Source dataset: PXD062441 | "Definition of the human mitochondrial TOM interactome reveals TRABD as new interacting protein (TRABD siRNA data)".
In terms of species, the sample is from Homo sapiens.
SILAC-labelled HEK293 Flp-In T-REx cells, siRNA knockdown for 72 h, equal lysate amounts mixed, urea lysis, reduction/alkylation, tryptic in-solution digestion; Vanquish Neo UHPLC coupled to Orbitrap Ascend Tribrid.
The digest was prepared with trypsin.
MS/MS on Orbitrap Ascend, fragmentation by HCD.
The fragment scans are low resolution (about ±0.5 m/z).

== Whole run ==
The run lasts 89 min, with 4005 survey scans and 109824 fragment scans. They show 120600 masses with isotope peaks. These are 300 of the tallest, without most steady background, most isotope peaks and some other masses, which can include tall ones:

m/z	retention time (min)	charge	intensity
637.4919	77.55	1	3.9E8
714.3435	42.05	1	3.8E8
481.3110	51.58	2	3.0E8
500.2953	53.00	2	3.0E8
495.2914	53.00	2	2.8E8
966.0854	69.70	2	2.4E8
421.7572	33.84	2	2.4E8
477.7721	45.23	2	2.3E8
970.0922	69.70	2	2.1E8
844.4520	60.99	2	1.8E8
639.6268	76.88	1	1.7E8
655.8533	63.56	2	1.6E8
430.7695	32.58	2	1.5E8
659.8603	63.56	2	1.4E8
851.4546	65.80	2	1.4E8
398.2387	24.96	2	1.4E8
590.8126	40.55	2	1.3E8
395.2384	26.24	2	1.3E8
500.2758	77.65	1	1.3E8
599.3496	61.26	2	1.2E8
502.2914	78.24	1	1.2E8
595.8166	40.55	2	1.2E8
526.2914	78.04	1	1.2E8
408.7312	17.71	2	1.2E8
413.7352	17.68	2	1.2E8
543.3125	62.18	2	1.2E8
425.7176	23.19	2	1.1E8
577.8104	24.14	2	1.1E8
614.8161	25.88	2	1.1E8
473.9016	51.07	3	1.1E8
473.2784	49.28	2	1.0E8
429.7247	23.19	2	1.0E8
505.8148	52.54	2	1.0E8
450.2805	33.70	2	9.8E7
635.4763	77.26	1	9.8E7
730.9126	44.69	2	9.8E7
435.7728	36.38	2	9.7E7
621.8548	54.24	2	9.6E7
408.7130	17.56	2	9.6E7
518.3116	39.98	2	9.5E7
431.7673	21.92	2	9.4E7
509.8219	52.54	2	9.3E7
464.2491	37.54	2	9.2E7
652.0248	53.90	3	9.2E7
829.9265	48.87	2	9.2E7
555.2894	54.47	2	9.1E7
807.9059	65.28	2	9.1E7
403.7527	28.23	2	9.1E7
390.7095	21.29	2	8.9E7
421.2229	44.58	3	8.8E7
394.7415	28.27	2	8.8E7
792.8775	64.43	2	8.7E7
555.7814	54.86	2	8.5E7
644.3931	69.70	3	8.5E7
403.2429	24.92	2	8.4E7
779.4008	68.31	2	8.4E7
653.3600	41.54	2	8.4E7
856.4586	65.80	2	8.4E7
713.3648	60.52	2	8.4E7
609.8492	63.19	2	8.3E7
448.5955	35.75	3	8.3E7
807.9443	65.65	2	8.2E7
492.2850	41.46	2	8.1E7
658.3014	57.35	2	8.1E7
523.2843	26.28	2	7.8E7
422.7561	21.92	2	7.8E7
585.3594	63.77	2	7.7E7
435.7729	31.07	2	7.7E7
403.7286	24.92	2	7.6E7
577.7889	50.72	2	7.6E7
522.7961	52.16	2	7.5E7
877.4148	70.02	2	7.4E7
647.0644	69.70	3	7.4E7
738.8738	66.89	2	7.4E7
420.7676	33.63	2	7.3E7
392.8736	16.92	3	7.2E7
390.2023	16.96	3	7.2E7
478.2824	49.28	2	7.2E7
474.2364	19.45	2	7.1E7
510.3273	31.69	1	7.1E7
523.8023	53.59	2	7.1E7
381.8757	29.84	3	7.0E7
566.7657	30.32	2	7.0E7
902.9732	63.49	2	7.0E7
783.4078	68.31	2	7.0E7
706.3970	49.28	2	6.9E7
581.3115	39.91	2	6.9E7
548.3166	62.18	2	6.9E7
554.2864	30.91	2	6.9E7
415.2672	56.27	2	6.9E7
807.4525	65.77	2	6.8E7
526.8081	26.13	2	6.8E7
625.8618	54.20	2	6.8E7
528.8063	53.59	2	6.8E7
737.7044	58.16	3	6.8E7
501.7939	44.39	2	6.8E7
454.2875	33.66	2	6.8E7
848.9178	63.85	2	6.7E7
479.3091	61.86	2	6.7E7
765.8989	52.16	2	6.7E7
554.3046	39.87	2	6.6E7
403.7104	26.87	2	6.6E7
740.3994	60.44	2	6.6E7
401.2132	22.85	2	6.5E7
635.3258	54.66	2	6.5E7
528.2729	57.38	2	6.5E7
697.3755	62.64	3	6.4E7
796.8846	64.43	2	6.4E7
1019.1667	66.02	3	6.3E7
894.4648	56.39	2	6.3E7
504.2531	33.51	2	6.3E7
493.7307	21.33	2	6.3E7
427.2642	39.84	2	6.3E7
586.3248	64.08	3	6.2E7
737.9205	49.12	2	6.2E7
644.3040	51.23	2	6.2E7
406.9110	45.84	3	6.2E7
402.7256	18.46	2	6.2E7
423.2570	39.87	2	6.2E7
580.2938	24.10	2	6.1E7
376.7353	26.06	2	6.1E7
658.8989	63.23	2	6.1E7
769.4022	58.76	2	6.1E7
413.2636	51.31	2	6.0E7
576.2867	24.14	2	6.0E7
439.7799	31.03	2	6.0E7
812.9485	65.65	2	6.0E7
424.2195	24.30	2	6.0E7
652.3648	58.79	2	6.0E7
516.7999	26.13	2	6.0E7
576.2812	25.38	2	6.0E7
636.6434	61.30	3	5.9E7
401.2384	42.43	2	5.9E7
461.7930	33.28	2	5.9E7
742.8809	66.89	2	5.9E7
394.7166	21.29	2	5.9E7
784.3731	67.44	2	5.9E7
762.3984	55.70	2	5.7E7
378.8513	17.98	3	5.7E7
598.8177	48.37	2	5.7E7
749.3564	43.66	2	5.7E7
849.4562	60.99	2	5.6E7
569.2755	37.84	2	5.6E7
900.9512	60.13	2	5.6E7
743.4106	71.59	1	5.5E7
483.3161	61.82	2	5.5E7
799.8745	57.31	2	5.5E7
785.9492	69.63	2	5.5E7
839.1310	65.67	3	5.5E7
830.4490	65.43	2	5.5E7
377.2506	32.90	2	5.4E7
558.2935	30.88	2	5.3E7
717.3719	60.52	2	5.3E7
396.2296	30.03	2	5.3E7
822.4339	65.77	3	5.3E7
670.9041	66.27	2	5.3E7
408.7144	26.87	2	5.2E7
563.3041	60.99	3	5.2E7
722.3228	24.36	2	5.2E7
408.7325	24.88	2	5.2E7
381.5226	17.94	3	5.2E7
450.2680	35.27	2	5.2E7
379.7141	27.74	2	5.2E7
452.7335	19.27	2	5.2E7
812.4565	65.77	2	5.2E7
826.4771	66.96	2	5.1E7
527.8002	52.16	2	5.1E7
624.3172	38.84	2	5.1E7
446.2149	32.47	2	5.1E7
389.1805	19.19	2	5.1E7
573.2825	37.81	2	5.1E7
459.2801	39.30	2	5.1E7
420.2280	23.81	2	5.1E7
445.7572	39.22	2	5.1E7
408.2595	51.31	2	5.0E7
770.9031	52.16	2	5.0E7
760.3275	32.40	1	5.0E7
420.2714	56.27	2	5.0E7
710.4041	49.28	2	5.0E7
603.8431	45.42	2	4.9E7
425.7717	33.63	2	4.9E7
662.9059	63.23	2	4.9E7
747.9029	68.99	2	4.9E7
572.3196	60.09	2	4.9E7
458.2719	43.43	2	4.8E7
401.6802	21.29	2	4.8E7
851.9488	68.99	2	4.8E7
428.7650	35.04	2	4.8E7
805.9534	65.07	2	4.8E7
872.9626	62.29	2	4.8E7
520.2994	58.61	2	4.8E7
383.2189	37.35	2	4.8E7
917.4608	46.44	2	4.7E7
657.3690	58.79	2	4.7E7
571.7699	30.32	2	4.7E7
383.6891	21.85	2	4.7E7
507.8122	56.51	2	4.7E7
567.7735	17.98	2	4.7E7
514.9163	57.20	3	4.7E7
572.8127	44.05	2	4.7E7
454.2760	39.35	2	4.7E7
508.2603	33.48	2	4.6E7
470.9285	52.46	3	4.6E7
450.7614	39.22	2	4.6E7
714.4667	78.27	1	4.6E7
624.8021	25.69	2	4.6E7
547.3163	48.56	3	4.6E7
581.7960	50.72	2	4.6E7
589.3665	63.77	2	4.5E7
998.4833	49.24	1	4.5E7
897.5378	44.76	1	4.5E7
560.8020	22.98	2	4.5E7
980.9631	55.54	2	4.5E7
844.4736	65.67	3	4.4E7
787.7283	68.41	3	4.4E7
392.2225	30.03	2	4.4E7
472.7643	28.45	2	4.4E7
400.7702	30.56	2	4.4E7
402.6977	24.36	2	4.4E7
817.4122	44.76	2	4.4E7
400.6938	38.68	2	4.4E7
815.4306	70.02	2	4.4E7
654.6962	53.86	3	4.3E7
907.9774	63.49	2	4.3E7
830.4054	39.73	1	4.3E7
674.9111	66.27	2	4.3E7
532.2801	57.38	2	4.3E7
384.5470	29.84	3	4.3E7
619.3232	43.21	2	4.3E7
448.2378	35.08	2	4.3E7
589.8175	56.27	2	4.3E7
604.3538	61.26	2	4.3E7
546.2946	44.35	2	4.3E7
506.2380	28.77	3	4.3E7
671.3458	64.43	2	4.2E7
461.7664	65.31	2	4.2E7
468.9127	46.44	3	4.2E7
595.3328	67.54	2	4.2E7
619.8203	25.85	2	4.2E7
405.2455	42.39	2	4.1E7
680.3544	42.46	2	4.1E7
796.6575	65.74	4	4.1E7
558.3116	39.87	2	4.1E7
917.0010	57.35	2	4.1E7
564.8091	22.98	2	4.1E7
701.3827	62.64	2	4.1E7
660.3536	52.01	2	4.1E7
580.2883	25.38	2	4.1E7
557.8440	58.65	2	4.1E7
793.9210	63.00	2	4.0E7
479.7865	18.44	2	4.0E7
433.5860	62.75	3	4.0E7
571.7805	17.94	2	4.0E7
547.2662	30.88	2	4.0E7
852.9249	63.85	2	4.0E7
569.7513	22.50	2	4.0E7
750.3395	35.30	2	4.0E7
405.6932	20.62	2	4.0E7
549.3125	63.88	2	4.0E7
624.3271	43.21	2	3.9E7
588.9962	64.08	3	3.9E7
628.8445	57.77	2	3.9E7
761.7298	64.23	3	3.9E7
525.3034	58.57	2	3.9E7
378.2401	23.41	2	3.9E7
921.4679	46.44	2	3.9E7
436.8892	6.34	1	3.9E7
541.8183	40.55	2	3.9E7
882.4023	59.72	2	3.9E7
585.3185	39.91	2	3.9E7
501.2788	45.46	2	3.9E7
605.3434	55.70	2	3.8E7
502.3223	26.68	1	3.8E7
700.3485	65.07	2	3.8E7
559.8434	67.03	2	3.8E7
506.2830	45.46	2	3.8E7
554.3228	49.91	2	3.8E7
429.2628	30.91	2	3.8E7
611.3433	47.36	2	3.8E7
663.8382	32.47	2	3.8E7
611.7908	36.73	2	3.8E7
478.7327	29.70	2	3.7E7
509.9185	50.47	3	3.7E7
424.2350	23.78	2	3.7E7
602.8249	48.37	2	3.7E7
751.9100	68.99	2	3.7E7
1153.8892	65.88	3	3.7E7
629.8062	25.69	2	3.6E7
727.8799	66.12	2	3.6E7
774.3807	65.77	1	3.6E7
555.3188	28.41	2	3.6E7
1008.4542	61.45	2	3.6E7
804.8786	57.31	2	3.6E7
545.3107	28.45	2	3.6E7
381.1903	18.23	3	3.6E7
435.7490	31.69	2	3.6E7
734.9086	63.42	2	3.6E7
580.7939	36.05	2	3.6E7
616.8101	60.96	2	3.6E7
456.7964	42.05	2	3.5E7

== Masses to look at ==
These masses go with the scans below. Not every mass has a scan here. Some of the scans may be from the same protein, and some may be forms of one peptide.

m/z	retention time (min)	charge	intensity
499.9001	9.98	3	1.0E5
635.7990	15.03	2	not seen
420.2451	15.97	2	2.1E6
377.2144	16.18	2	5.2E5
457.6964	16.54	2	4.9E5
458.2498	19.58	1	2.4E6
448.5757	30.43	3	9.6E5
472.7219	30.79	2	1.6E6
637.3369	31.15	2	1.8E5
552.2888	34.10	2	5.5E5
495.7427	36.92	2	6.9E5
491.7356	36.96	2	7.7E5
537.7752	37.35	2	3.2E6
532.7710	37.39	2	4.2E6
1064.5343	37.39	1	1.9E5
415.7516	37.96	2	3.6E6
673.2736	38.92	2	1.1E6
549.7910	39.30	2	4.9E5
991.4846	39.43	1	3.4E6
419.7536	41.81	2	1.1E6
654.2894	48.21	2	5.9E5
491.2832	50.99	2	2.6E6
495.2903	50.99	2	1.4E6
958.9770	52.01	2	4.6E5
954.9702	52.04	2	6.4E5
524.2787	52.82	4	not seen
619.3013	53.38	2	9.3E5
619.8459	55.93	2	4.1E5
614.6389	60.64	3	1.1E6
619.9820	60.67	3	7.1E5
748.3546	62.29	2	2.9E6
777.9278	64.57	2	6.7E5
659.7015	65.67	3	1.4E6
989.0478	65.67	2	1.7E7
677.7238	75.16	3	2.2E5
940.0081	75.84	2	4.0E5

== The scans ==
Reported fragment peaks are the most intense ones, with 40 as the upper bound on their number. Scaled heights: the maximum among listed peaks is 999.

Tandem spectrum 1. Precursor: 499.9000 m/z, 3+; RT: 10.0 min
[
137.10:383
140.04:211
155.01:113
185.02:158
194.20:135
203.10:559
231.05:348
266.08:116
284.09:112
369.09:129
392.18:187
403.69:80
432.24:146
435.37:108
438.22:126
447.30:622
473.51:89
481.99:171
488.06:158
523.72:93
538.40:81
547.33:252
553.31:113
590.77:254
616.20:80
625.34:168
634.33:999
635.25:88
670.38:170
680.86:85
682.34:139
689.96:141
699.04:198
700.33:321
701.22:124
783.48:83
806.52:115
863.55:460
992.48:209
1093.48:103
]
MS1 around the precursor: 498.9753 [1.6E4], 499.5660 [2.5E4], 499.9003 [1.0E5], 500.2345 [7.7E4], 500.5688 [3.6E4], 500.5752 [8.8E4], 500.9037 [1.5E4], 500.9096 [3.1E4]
Top hit: TESSTEGK(+8)EQEEK(+8)
Assignment confidence: 99%
Interpreted peaks: 137.10: y1-H2O, 155.01: y1, 203.10: a2, 231.05: b2, 284.09: y2, 403.69: y6++, 432.24: y7++, 538.40: y9-H2O++, 547.33: y9++, 590.77: y10++, 625.34: y11-H2O++, 634.33: y11++, 670.38: y5, 689.96: y12-H2O++, 699.04: y12++, 806.52: y6, 863.55: y7, 992.48: y8, 1093.48: y9

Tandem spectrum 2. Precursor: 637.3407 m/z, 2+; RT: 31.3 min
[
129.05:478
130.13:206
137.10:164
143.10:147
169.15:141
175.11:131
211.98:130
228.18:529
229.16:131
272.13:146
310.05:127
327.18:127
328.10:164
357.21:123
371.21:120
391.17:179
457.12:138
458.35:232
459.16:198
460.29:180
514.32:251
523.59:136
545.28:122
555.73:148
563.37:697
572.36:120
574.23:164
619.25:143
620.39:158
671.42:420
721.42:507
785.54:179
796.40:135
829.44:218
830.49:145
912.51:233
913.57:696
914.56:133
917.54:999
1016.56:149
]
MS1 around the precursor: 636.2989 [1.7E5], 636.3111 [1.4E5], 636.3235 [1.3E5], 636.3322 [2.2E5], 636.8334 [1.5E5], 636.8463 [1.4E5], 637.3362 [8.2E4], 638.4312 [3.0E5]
Top hit: LDQPVSAPPSPR(+10)
Assignment confidence: 70%
Interpreted peaks: 357.21: b3, 523.59: y10++, 545.28: y5-H2O, 563.37: y5, 721.42: y7, 917.54: y9

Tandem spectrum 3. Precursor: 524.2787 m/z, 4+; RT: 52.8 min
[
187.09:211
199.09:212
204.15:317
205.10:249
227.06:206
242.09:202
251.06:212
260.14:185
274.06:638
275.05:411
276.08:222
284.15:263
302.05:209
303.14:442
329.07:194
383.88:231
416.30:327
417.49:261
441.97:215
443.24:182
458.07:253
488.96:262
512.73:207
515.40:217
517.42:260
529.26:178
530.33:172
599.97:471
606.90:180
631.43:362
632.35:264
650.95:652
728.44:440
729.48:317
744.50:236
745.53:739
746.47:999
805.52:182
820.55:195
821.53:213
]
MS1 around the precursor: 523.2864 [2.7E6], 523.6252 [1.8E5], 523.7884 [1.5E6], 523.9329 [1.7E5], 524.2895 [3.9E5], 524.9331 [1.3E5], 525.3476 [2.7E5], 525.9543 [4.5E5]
Top hit: (cam)-VIHLSNLPHSGYSDSAVLK
Assignment confidence: 20%
Next best: VIH(cam)LSNLPHSGYSDSAVLK 10%
Interpreted peaks, assuming the first: 204.15: b3++, 242.09: a2 or y2-H2O, 260.14: y2, 441.97: y8++, 517.42: y5, 606.90: b11++, 744.50: y14++

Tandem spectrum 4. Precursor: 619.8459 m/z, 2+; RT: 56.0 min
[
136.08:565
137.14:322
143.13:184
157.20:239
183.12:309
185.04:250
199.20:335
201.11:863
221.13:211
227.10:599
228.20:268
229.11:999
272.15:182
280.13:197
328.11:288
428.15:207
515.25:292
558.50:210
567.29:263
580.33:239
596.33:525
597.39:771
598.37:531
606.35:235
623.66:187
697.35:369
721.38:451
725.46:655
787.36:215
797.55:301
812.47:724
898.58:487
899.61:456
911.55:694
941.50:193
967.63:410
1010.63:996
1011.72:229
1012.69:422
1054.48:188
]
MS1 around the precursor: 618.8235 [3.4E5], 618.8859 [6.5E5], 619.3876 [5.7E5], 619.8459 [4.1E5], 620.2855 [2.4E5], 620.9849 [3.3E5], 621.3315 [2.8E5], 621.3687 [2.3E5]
Top hit: VEVVSPLSSWK(+8)
Assignment confidence: 99%
Interpreted peaks: 201.11: a2, 229.11: b2, 328.11: b3, 428.15: y3, 515.25: y4, 725.46: y6, 812.47: y7, 898.58: b9, 911.55: y8, 1010.63: y9, 1011.72: y9 M+1

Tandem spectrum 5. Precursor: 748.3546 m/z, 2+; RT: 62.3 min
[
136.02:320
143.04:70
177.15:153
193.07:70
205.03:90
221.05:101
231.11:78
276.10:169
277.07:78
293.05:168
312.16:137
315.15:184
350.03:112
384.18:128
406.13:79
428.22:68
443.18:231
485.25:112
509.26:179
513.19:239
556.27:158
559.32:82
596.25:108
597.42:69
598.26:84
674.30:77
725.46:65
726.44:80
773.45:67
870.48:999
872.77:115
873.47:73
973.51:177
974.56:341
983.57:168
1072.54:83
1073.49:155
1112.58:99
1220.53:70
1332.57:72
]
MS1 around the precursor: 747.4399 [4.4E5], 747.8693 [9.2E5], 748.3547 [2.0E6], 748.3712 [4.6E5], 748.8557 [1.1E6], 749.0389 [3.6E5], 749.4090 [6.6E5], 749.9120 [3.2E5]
Top hit: YGYEIPVDMLC(cam)K(+8)
Assignment confidence: 99%
Interpreted peaks: 193.07: a2, 221.05: b2, 315.15: y2, 384.18: b3, 428.22: y3, 485.25: a4, 513.19: b4, 559.32: y4, 598.26: a5, 674.30: y5, 773.45: y6, 870.48: y7, 983.57: y8, 1112.58: y9, 1332.57: y11

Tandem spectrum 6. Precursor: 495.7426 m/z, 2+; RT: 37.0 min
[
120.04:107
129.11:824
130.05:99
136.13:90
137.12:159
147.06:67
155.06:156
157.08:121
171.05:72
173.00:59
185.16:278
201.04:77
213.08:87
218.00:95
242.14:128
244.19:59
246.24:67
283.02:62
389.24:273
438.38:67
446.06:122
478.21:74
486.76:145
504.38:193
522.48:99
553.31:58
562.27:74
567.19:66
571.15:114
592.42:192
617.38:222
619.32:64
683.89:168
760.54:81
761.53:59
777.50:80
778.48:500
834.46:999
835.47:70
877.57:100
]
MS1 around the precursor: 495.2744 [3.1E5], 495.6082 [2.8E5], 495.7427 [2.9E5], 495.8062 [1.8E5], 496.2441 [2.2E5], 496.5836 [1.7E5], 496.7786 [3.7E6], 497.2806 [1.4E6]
Top hit: GVGC(cam)LDFSK(+8)
Assignment confidence: 99%
Interpreted peaks: 120.04: imm(F), 129.11: a2, 137.12: y1-H2O, 155.06: y1, 157.08: b2, 242.14: y2, 389.24: y3, 486.76: parent-H2O++, 504.38: y4, 617.38: y5, 777.50: y6, 834.46: y7, 835.47: y7 M+1

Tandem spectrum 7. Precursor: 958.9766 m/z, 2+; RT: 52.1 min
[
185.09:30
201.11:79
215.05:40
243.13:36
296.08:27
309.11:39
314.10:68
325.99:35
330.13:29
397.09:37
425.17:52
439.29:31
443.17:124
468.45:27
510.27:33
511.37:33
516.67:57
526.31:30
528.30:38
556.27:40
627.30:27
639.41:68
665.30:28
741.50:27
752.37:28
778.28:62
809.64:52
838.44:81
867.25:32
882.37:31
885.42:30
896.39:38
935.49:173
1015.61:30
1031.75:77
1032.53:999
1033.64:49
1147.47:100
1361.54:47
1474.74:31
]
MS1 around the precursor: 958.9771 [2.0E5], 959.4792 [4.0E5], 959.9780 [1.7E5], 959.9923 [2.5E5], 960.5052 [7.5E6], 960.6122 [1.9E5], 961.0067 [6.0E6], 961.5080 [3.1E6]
Top hit: ELAEITLDPPPNC(cam)SAGPK(+8)
Assignment confidence: 99%
Interpreted peaks: 215.05: a2, 243.13: b2, 296.08: b3-H2O, 309.11: y3, 314.10: b3, 425.17: b4-H2O, 443.17: b4, 516.67: y10++, 528.30: a5, 556.27: b5, 627.30: y6, 639.41: b6-H2O, 741.50: y7, 752.37: b7-H2O, 838.44: y8, 885.42: b8, 935.49: y9, 1032.53: y10, 1033.64: y10 M+1, 1147.47: y11, 1361.54: y13, 1474.74: y14

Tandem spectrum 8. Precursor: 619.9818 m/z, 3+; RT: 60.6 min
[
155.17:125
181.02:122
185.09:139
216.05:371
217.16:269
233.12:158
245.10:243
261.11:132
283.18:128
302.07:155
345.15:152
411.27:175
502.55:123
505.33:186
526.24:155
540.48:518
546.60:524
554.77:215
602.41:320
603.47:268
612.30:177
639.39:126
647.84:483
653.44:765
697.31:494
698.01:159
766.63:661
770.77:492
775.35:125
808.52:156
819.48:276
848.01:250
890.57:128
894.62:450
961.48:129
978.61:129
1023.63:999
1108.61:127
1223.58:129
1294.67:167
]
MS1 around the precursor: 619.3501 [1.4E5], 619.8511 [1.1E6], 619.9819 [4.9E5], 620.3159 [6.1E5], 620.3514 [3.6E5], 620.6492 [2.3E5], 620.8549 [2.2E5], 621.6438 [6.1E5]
Top hit: YGPFVADFADK(+8)LNEQK(+8)
Assignment confidence: 99%
Interpreted peaks: 155.17: y1, 233.12: b4++, 283.18: y2, 526.24: y4, 554.77: y9++, 612.30: y10++, 639.39: y5, 647.84: y11++, 697.31: y12++, 770.77: y13++, 775.35: y6, 819.48: y14++, 848.01: y15++, 890.57: y7, 961.48: y8, 1108.61: y9, 1223.58: y10, 1294.67: y11

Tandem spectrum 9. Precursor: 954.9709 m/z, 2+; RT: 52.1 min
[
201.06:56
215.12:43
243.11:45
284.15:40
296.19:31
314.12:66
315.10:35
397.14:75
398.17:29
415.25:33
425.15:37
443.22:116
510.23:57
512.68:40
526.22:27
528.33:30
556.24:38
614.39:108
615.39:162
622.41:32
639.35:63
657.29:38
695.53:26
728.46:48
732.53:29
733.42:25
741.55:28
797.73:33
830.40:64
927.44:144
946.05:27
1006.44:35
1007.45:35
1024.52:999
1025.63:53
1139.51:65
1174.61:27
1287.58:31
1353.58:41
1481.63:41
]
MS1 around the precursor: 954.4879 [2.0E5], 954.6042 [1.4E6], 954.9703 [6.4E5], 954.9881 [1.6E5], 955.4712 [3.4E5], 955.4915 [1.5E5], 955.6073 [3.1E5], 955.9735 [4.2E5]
Relative to scan 7, this peptide measures about 8.01 Da lighter. The peaks in common include scan 7's b2, b3, b4 and b5. Shifted by that mass, divided by the ion's charge: that scan's y8 to 830.40, y9 to 927.44, y10 to 1024.52, y10++ to 512.68, y11 to 1139.51.
Top hit: ELAEITLDPPPNC(cam)SAGPK
Assignment confidence: 99%
Interpreted peaks: 215.12: a2, 243.11: b2, 284.15: y3-NH3, 296.19: b3-H2O, 314.12: b3, 415.25: a4, 425.15: b4-H2O, 443.22: b4, 512.68: y10++, 528.33: a5, 556.24: b5, 639.35: b6-H2O, 657.29: b6, 830.40: y8, 927.44: y9, 946.05: parent-H2O++, 1006.44: y10-H2O, 1007.45: y10-NH3, 1024.52: y10, 1025.63: y10 M+1, 1139.51: y11, 1353.58: y13

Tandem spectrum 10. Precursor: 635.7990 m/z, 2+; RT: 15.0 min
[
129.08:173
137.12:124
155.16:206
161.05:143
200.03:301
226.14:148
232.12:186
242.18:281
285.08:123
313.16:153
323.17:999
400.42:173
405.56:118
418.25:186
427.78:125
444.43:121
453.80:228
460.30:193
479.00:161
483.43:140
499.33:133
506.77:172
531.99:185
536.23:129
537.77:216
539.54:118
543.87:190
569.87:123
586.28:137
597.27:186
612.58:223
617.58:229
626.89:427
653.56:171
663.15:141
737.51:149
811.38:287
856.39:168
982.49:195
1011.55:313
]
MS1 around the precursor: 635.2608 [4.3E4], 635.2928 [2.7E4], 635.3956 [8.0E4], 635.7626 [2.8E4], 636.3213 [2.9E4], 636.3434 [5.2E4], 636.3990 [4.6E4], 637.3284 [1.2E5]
Top hit: QC(cam)QQNLDAASK(+8)
Assignment confidence: 99%
Interpreted peaks: 137.12: y1-H2O, 155.16: y1, 242.18: y2, 313.16: y3, 427.78: y8++, 499.33: y5, 626.89: parent-H2O++, 982.49: y9, 1011.55: b9-H2O

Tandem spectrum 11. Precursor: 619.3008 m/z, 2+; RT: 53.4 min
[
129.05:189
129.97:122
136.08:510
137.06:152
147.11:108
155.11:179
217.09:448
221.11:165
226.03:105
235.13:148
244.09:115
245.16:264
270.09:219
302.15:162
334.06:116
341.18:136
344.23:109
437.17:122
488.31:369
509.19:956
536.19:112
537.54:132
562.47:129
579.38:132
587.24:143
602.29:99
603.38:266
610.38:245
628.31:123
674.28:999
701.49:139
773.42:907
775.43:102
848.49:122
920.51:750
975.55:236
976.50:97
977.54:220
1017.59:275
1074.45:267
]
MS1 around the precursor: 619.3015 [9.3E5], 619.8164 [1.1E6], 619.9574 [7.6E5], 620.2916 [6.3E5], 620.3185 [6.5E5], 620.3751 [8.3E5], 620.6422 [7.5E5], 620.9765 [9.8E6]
Compared with scan 8, the neutral mass is about 620.34 Da lighter. Shared peaks include scan 8's y1. Moved by the same mass, divided by the ion's charge: that scan's y7 to 270.09 (y2 here), y8 to 341.18 (y3 here), y9 to 488.31 (y4 here), y10 to 603.38 (y5 here), y10++ to 302.15 (y5++ here).
Top hit: YGPFVADFADK(+8)
Assignment confidence: 99%
Interpreted peaks: 155.11: y1, 221.11: b2, 270.09: y2, 302.15: y5++, 341.18: y3, 437.17: a4, 488.31: y4, 509.19: y9++, 603.38: y5, 610.38: parent-H2O++, 674.28: y6, 773.42: y7, 920.51: y8, 1017.59: y9, 1074.45: y10

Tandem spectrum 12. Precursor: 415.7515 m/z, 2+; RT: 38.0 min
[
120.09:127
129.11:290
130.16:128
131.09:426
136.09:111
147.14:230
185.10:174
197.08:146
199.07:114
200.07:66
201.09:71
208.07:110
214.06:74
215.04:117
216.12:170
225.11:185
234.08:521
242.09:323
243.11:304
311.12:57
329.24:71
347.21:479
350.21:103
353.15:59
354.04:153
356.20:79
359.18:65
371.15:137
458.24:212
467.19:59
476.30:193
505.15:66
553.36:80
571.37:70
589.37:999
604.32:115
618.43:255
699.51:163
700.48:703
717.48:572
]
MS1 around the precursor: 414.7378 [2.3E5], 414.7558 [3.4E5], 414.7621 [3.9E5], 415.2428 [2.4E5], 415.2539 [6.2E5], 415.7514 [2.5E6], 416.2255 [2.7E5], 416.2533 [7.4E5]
Top hit: LQLELSK
Assignment confidence: 90%
Interpreted peaks: 129.11: y1-H2O, 147.14: y1, 214.06: a2, 216.12: y2-H2O, 225.11: b2-NH3, 234.08: y2, 242.09: b2, 329.24: y3-H2O, 347.21: y3, 359.18: y6++, 458.24: y4-H2O, 467.19: b4-NH3, 476.30: y4, 571.37: y5-H2O, 589.37: y5, 699.51: y6-H2O, 717.48: y6

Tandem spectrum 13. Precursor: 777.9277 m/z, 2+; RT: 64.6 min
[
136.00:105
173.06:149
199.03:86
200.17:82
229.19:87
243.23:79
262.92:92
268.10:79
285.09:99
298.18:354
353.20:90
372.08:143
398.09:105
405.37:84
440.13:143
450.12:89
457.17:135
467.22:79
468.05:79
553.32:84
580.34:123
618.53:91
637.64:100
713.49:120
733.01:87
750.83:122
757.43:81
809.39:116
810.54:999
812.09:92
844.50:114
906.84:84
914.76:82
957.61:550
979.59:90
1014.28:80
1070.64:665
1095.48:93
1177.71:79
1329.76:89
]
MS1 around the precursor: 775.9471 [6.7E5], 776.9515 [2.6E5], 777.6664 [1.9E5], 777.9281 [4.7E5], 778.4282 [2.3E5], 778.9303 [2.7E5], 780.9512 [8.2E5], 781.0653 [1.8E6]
Top hit: SINGILFPGGSVDLR(+10)
Assignment confidence: 90%
Interpreted peaks: 173.06: a2, 298.18: b3-NH3 or y2, 467.22: b5-H2O, 580.34: b6-H2O, 713.49: y7, 810.54: y8, 957.61: y9, 1070.64: y10

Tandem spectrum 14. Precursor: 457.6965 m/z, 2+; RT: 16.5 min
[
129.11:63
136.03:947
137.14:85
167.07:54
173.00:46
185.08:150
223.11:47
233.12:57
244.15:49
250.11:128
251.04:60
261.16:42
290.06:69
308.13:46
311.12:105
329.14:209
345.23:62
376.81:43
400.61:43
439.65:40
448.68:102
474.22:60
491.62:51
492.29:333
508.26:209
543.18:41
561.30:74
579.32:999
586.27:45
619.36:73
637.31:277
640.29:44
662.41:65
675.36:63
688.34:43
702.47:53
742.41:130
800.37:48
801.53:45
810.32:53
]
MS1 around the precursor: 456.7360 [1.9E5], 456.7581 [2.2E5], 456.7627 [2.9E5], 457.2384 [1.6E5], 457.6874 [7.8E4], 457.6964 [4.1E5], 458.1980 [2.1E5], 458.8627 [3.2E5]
Top hit: DGYSYGSR(+10)
Assignment confidence: 99%
Interpreted peaks: 136.03: imm(Y), 167.07: y1-H2O, 173.00: b2, 185.08: y1, 308.13: a3, 311.12: y3-H2O, 329.14: y3, 448.68: parent-H2O++, 474.22: y4-H2O, 492.29: y4, 561.30: y5-H2O, 579.32: y5, 586.27: b5, 742.41: y6

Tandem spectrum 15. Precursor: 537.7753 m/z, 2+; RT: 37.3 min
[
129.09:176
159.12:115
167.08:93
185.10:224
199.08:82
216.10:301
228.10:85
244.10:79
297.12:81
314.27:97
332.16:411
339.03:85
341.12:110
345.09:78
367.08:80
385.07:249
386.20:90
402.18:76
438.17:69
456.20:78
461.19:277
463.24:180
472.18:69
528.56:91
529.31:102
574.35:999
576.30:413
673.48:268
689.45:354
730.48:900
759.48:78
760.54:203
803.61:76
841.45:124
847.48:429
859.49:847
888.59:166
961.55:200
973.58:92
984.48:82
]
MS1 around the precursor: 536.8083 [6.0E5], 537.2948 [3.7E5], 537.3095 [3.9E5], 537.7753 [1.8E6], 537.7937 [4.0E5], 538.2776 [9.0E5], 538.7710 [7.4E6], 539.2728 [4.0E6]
Top hit: TNEGVIEFR(+10)
Assignment confidence: 99%
Interpreted peaks: 167.08: y1-H2O, 185.10: y1, 199.08: b2-NH3, 216.10: b2, 314.27: y2-H2O, 332.16: y2, 345.09: b3, 385.07: b4-NH3, 386.20: b4-NH3 M+1, 402.18: b4, 461.19: y3, 528.56: parent-H2O++, 574.35: y4, 673.48: y5, 730.48: y6, 841.45: y7-H2O, 859.49: y7, 973.58: y8

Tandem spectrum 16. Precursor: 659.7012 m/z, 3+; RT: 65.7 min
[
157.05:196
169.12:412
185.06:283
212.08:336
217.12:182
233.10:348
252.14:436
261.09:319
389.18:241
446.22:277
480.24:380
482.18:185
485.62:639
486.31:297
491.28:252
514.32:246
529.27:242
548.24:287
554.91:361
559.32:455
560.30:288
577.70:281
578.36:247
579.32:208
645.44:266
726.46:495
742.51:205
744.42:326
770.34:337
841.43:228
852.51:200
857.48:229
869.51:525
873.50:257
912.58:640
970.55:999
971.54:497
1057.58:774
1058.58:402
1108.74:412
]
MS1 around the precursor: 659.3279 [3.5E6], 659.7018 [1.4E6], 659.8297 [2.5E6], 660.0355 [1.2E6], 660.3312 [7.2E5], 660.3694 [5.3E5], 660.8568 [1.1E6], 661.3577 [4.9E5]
Top hit: IGPYQPNVPVGIDYVIPK(+8)
Assignment confidence: 90%
Interpreted peaks: 252.14: y2, 554.91: y10++, 559.32: b5, 742.51: y6, 770.34: b7, 841.43: a8, 852.51: b8-NH3, 869.51: b8, 912.58: y8, 1108.74: y10

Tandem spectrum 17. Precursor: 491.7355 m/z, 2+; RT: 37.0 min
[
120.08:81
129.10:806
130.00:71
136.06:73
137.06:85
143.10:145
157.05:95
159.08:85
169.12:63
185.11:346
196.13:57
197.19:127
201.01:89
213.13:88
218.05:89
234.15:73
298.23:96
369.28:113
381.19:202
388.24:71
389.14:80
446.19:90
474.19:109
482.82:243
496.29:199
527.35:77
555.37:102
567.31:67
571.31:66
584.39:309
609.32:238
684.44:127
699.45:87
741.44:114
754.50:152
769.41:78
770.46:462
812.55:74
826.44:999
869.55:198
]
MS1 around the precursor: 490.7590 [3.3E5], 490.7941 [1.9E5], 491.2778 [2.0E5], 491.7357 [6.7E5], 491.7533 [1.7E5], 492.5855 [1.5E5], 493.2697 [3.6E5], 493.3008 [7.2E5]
Relative to scan 6, this peptide measures about 8.01 Da lighter. Shared peaks include that scan's b2. Moved by the same mass: scan 6's y2 to 234.15, y3 to 381.19, y4 to 496.29, y5 to 609.32, y6 to 769.41.
Top hit: GVGC(cam)LDFSK
Assignment confidence: 99%
Interpreted peaks: 120.08: imm(F), 129.10: a2, 157.05: b2, 196.13: b3-H2O, 234.15: y2, 381.19: y3, 482.82: parent-H2O++, 496.29: y4, 609.32: y5, 769.41: y6, 826.44: y7

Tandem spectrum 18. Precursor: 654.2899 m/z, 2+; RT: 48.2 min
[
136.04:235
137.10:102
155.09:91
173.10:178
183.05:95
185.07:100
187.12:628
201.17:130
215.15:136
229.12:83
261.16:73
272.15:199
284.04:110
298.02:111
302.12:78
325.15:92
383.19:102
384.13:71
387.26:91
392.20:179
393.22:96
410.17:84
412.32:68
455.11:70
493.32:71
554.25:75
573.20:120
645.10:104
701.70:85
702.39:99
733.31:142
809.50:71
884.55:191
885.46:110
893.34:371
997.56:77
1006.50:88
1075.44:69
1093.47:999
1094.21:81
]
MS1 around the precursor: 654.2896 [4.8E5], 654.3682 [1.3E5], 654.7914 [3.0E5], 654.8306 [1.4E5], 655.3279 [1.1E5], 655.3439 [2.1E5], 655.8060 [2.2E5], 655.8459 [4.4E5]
Top hit: TISLC(cam)C(cam)WDSR(+10)
Assignment confidence: 99%
Interpreted peaks: 185.07: y1, 187.12: a2, 215.15: b2, 272.15: y2, 284.04: b3-H2O, 302.12: b3, 387.26: y3 or a4, 573.20: y4, 733.31: y5, 893.34: y6, 1006.50: y7, 1075.44: y8-H2O, 1093.47: y8

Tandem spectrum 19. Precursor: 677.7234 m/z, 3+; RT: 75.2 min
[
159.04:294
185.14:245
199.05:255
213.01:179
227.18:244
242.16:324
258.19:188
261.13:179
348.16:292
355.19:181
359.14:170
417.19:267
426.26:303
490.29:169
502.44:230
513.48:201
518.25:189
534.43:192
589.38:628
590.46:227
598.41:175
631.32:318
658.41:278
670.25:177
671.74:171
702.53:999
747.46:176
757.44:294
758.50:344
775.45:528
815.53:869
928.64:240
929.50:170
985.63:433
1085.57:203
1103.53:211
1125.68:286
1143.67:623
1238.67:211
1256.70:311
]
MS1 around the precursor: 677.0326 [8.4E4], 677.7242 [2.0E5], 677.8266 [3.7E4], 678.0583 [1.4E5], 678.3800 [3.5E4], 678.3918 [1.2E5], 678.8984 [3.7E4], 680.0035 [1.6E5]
Top hit: TGVTGPYVLGTGLILYALSK(+8)
Assignment confidence: 99%
Interpreted peaks: 159.04: b2, 242.16: y2, 258.19: b3, 355.19: y3, 359.14: b4, 426.26: y4, 589.38: y5, 590.46: y5 M+1, 658.41: b7-H2O, 671.74: parent-H2O+++, 702.53: y6, 747.46: a8, 757.44: b8-H2O, 775.45: b8, 815.53: y7, 928.64: y8, 929.50: y8 M+1, 985.63: y9, 1085.57: b12-H2O, 1103.53: b12, 1125.68: y11-H2O, 1143.67: y11, 1256.70: y12

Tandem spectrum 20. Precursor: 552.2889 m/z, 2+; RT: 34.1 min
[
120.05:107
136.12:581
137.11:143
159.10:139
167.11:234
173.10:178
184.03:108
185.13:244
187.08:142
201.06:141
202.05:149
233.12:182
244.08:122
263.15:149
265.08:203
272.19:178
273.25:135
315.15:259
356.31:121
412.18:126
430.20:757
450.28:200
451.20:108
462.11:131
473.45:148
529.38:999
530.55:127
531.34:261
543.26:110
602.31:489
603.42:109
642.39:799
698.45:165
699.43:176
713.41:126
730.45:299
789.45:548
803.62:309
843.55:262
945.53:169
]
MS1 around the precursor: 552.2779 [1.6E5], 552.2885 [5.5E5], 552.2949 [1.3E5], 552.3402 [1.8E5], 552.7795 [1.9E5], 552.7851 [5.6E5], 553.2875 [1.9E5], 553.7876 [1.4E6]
Top hit: ADQFLVGTSR(+10)
Assignment confidence: 99%
Interpreted peaks: 120.05: imm(F), 159.10: a2, 167.11: y1-H2O, 185.13: y1, 187.08: b2, 265.08: y5++, 272.19: y2, 315.15: b3, 412.18: y4-H2O, 430.20: y4, 462.11: b4, 529.38: y5, 530.55: y5 M+1, 543.26: parent-H2O++, 642.39: y6, 713.41: b7-H2O, 789.45: y7

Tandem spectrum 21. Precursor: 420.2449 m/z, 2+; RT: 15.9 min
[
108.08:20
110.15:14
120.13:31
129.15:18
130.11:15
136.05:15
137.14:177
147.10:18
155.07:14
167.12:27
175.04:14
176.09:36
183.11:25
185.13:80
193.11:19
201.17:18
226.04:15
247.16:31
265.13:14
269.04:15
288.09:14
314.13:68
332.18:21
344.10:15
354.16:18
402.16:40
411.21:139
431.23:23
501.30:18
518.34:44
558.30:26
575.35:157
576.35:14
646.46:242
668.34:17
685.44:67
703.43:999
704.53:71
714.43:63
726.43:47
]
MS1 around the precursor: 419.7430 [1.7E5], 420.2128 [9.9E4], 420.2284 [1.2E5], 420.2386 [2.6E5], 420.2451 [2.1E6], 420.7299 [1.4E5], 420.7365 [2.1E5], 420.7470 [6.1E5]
Top hit: K(+8)GAGSVFR(+10)
Assignment confidence: 99%
Interpreted peaks: 120.13: imm(F), 167.12: y1-H2O, 176.09: b2-H2O, 185.13: y1, 247.16: b3-H2O, 314.13: y2-H2O, 332.18: y2, 411.21: parent-H2O++, 431.23: y3, 518.34: y4, 558.30: y5-NH3, 575.35: y5, 576.35: y5 M+1, 646.46: y6, 685.44: y7-H2O, 703.43: y7, 704.53: y7 M+1

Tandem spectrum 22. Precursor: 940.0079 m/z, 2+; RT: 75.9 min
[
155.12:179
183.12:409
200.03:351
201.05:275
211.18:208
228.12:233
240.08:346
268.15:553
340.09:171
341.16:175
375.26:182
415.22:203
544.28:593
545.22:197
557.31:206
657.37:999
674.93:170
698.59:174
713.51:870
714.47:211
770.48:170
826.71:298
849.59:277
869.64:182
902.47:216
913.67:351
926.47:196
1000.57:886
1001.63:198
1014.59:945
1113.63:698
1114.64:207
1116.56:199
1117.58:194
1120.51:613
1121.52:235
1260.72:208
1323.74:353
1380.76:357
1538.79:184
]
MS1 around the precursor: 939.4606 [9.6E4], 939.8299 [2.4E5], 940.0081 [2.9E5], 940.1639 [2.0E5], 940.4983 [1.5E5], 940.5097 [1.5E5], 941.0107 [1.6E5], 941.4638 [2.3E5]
Top hit: NLIDYFVPFLPLEYK(+8)
Assignment confidence: 98%
Interpreted peaks: 155.12: y1, 200.03: a2, 211.18: b2-NH3, 228.12: b2, 341.16: b3, 557.31: y9++, 657.37: y5, 770.48: y6, 826.71: y13++, 1014.59: y8, 1113.63: y9, 1114.64: y9 M+1, 1260.72: y10, 1538.79: y12

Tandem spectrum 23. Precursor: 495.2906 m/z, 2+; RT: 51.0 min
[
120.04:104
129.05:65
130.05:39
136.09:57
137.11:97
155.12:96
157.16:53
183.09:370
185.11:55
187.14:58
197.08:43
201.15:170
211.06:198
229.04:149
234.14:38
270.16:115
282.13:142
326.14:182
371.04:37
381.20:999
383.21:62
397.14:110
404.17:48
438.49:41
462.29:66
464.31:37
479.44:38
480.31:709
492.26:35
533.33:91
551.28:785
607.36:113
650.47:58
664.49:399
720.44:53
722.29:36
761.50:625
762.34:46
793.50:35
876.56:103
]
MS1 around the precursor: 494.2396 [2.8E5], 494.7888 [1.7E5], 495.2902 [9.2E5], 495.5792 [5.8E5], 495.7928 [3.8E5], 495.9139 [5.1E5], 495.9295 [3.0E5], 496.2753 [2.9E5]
Top hit: IDPLAPLDK(+8)
Assignment confidence: 99%
Interpreted peaks: 137.11: y1-H2O, 155.12: y1, 201.15: a2, 211.06: b2-H2O, 229.04: b2, 270.16: y2, 326.14: b3, 381.20: y7++, 383.21: y3, 462.29: y4-H2O, 480.31: y4, 492.26: b5-H2O, 533.33: y5-H2O, 551.28: y5, 607.36: b6, 664.49: y6, 720.44: b7, 761.50: y7, 762.34: y7 M+1, 876.56: y8

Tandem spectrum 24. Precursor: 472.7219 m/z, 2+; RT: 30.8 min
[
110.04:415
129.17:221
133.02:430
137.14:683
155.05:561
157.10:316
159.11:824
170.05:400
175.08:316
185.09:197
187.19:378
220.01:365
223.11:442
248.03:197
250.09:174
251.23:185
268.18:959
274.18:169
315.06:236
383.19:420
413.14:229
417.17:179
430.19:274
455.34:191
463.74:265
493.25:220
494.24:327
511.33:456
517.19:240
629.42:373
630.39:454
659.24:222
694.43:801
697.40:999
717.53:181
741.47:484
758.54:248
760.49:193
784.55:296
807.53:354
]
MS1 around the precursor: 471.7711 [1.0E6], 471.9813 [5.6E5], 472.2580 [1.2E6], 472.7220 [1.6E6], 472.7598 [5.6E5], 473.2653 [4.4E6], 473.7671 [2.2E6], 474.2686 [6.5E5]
Top hit: C(cam)SWQDLK(+8)
Assignment confidence: 99%
Interpreted peaks: 133.02: a1, 137.14: y1-H2O, 155.05: y1, 159.11: imm(W), 220.01: a2, 248.03: b2, 251.23: y2-NH3, 268.18: y2, 383.19: y3, 417.17: b3-NH3, 463.74: parent-H2O++, 493.25: y4-H2O, 511.33: y4, 659.24: b5-H2O, 697.40: y5, 784.55: y6

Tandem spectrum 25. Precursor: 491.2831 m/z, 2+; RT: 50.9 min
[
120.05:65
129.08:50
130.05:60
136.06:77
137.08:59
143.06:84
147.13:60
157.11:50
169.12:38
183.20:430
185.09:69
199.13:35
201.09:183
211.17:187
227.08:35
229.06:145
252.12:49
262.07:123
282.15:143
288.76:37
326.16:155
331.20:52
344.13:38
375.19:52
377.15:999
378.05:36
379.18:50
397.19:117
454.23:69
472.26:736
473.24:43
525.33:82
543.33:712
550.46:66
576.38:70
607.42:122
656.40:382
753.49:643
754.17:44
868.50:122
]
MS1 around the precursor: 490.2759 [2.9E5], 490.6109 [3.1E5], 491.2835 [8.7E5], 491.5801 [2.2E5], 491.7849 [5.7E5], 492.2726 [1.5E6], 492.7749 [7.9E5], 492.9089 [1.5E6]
Against scan 23, the neutral mass is about 8.01 Da lighter. Recurring here: that scan's b2, b3 and b6. Shifted by that mass: scan 23's y1 to 147.13, y2 to 262.07, y3 to 375.19, y4 to 472.26, y5 to 543.33.
Top hit: IDPLAPLDK
Assignment confidence: 99%
Interpreted peaks: 129.08: y1-H2O, 130.05: y1-NH3, 147.13: y1, 201.09: a2, 211.17: b2-H2O, 229.06: b2, 262.07: y2, 326.16: b3, 375.19: y3, 377.15: y7++, 454.23: y4-H2O, 472.26: y4, 473.24: y4 M+1, 525.33: y5-H2O, 543.33: y5, 607.42: b6, 656.40: y6, 753.49: y7, 868.50: y8

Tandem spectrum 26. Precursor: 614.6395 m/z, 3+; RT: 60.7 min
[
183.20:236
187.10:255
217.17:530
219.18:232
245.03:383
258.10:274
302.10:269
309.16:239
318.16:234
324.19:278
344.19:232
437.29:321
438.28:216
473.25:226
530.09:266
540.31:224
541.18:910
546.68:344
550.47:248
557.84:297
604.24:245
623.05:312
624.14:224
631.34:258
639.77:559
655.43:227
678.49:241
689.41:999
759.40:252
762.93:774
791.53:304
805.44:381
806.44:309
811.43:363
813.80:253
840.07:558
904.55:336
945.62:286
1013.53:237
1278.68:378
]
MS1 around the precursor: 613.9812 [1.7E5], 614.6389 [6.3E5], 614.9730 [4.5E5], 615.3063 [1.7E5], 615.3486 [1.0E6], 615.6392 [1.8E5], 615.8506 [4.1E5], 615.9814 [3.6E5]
Compared with scan 8, this peptide measures about 16.03 Da lighter. Shifted by that mass, divided by the ion's charge: that scan's y6 to 759.40, y8 to 945.62, y9++ to 546.68, y10++ to 604.24, y11 to 1278.68.
Top hit: YGPFVADFADKLNEQK
Assignment confidence: 99%
Interpreted peaks: 258.10: y2-NH3, 318.16: b3, 473.25: y8++, 546.68: y9++, 604.24: y10++, 631.34: y5, 639.77: y11++, 689.41: y12++, 759.40: y6, 762.93: y13++, 811.43: y14++, 840.07: y15++, 945.62: y8, 1278.68: y11

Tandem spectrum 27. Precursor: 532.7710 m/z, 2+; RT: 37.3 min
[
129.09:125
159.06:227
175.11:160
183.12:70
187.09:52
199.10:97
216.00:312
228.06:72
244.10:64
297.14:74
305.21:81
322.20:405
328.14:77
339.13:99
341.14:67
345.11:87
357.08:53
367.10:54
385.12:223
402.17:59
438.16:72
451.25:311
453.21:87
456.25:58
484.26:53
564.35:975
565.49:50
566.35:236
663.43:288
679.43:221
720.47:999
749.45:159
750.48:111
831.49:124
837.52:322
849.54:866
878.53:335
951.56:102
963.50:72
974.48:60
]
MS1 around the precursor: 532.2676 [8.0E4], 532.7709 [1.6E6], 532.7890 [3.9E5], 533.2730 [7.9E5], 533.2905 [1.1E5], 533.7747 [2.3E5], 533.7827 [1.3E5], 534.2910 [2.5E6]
Relative to scan 15, the neutral mass is about 10.01 Da lighter. Shared peaks include that scan's b2, b3 and b4. Moved by the same mass: that scan's y1 to 175.11, y2 to 322.20, y3 to 451.25, y4 to 564.35, y5 to 663.43.
Top hit: TNEGVIEFR
Assignment confidence: 99%
Interpreted peaks: 175.11: y1, 199.10: b2-NH3, 216.00: b2, 305.21: y2-NH3, 322.20: y2, 328.14: b3-NH3, 345.11: b3, 385.12: b4-NH3, 402.17: b4, 451.25: y3, 484.26: b5-NH3, 564.35: y4, 565.49: y4 M+1, 663.43: y5, 720.47: y6, 831.49: y7-H2O, 849.54: y7, 963.50: y8

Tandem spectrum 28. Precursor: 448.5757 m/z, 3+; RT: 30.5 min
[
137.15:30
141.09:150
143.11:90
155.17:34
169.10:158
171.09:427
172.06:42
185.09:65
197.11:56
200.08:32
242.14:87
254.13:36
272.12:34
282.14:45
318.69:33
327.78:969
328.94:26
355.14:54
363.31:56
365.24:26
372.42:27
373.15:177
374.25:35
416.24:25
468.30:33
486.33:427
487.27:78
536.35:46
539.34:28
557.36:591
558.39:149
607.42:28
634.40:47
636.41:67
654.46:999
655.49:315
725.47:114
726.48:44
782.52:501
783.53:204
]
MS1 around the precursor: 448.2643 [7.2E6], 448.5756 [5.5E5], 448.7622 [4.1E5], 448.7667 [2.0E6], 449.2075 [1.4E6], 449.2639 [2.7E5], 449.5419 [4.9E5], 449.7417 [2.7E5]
Top hit: NLDGISHAPNAVK(+8)
Assignment confidence: 90%
Interpreted peaks: 137.15: y1-H2O, 155.17: y1, 200.08: a2, 254.13: y2, 373.15: y11+++ or y7++, 416.24: y8++, 536.35: y5, 607.42: y6

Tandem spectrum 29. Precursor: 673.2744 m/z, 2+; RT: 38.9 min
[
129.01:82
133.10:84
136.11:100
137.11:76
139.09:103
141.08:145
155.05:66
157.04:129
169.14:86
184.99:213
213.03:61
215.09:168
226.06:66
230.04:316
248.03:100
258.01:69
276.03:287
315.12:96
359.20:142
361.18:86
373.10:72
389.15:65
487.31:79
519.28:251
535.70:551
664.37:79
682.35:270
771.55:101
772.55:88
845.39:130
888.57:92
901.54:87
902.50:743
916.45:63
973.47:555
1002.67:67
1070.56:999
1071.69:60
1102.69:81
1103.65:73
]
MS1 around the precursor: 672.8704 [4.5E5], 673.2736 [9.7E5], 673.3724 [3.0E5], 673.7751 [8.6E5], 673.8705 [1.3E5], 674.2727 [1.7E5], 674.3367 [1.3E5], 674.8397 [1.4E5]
Top hit: C(cam)DPAGYYC(cam)GFK(+8)
Assignment confidence: 99%
Interpreted peaks: 133.10: a1, 136.11: imm(Y), 155.05: y1, 248.03: a2, 258.01: b2-H2O, 276.03: b2, 359.20: y3, 373.10: b3, 487.31: y8++, 519.28: y4, 535.70: y9++, 682.35: y5, 845.39: y6, 902.50: y7, 973.47: y8, 1070.56: y9, 1071.69: y9 M+1

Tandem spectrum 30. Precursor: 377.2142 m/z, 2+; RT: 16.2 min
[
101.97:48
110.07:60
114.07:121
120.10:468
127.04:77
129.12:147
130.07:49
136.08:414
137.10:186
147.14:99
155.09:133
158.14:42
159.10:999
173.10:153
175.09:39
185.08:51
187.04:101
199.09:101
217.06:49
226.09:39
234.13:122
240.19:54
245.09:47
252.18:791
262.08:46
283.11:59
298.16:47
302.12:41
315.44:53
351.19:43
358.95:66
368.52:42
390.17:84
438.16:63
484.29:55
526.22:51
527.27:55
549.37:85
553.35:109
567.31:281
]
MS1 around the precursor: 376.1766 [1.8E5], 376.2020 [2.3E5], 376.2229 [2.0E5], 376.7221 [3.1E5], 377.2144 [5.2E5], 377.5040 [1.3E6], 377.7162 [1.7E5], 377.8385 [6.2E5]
Top hit: SVESVPK(+8)
Assignment confidence: 99%
Interpreted peaks: 155.09: y1, 159.10: a2, 187.04: b2, 234.13: y2-H2O, 252.18: y2, 298.16: b3-H2O, 351.19: y3, 438.16: y4, 484.29: b5-H2O, 549.37: y5-H2O, 567.31: y5

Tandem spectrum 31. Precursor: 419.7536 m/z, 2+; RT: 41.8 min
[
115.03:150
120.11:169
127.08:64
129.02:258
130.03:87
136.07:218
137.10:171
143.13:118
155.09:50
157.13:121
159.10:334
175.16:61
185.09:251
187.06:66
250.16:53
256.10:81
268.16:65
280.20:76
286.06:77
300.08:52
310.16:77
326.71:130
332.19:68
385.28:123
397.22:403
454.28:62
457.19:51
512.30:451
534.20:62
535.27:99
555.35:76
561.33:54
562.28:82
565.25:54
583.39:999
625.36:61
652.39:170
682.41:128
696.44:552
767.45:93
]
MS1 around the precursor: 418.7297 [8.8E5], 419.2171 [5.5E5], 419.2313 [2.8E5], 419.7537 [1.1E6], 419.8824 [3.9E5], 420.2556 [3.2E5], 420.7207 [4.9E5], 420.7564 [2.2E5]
Top hit: AALADVLR(+10)
Assignment confidence: 99%
Interpreted peaks: 115.03: a2, 143.13: b2, 185.09: y1, 256.10: b3, 280.20: y2-H2O, 310.16: b4-NH3, 397.22: y3, 512.30: y4, 565.25: y5-H2O, 583.39: y5, 696.44: y6, 767.45: y7

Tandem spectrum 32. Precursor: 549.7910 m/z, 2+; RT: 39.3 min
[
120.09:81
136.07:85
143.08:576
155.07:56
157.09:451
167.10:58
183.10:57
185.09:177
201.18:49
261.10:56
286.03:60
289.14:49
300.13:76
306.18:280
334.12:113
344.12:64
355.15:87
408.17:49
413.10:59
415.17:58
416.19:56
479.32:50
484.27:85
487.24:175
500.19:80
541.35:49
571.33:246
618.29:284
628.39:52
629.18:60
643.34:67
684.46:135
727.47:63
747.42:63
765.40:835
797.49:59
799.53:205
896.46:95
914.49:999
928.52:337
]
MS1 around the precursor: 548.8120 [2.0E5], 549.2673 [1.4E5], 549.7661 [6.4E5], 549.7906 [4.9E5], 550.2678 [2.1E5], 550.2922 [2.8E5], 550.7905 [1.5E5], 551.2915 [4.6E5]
Top hit: ALDDISESIK(+8)
Assignment confidence: 99%
Interpreted peaks: 155.07: y1, 157.09: a2, 167.10: b2-H2O, 185.09: b2, 300.13: b3, 355.15: y3, 415.17: b4, 484.27: y4, 500.19: a5, 571.33: y5, 684.46: y6, 799.53: y7, 896.46: y8-H2O, 914.49: y8

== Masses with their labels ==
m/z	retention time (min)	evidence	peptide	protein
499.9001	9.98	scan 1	TESSTEGK(+8)EQEEK(+8)	MATR3
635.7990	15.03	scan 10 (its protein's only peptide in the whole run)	QC(cam)QQNLDAASK(+8)	MAD1L1 (rests on one peptide)
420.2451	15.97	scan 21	K(+8)GAGSVFR(+10)	RPL8
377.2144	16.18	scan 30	SVESVPK(+8)	ADH5
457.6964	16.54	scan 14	DGYSYGSR(+10)	SRSF6
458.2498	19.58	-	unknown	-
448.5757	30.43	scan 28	NLDGISHAPNAVK(+8)	GGH
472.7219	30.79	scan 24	C(cam)SWQDLK(+8)	SRSF6 (or a close relative)
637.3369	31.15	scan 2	LDQPVSAPPSPR(+10) (uncertain)	CCDC6, if the peptide is right
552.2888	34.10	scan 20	ADQFLVGTSR(+10)	EML4
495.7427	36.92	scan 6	GVGC(cam)LDFSK(+8)	EML4
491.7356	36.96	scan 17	GVGC(cam)LDFSK	EML4
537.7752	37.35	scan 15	TNEGVIEFR(+10)	SRSF6
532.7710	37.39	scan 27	TNEGVIEFR	SRSF6
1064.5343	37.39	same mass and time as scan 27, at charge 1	TNEGVIEFR	SRSF6
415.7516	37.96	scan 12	LQLELSK	-
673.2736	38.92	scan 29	C(cam)DPAGYYC(cam)GFK(+8)	PSMA6
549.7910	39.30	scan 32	ALDDISESIK(+8)	REXO2
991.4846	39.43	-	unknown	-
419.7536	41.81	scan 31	AALADVLR(+10)	EML4
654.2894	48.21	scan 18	TISLC(cam)C(cam)WDSR(+10)	CSTF1
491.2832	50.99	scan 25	IDPLAPLDK	ADH5
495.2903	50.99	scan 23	IDPLAPLDK(+8)	ADH5
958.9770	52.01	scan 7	ELAEITLDPPPNC(cam)SAGPK(+8)	UBE2E2 (or a close relative)
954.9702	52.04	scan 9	ELAEITLDPPPNC(cam)SAGPK	UBE2E2 (or a close relative)
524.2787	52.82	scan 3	(cam)-VIHLSNLPHSGYSDSAVLK (only a guess)	MATR3, if the peptide is right
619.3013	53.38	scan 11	YGPFVADFADK(+8)	ATP5PB
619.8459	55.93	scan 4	VEVVSPLSSWK(+8)	PIGU
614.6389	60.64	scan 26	YGPFVADFADKLNEQK	ATP5PB
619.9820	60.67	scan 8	YGPFVADFADK(+8)LNEQK(+8)	ATP5PB
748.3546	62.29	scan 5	YGYEIPVDMLC(cam)K(+8)	PSMA6
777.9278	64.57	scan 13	SINGILFPGGSVDLR(+10)	GGH
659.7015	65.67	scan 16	IGPYQPNVPVGIDYVIPK(+8)	MATR3
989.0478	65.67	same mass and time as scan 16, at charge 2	IGPYQPNVPVGIDYVIPK(+8)	MATR3
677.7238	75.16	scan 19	TGVTGPYVLGTGLILYALSK(+8)	ATP5PB
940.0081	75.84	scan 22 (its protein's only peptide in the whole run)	NLIDYFVPFLPLEYK(+8)	TOR1A (rests on one peptide)

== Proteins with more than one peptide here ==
- Scans 1 and 16: 2 peptides of Matrin-3 (MATR3, P43243). These scans cover residues 618-630 and 781-798 of its 847 residues. Scan 3 may belong here too.
- Scans 5 and 29: 2 peptides of Proteasome subunit alpha type-6 (PSMA6, P60900). These scans cover residues 105-116 and 154-164 of its 246 residues.
- Scans 6, 17, 20 and 31: 3 peptides of Echinoderm microtubule-associated protein-like 4 (EML4, Q9HC35). These scans cover residues 43-50, 365-373 and 563-572 of its 981 residues.
- Scans 8, 11, 19 and 26: 3 peptides of ATP synthase peripheral stalk subunit b, mitochondrial (ATP5PB, P24539). These scans cover residues 71-90 and 116-131 of its 256 residues.
- Scans 13 and 28: 2 peptides of Gamma-glutamyl hydrolase (GGH, Q92820). These scans cover residues 89-103 and 254-266 of its 318 residues.
- Scans 14, 15, 24 and 27: 3 peptides of Serine/arginine-rich splicing factor 6 (SRSF6, Q13247). These scans cover residues 78-85, 121-127 and 146-154 of its 344 residues. 1 of the peptides could also come from a close relative.
- Scans 23, 25 and 30: 2 peptides of Alcohol dehydrogenase class-3 (ADH5, P11766). These scans cover residues 160-168 and 324-330 of its 374 residues.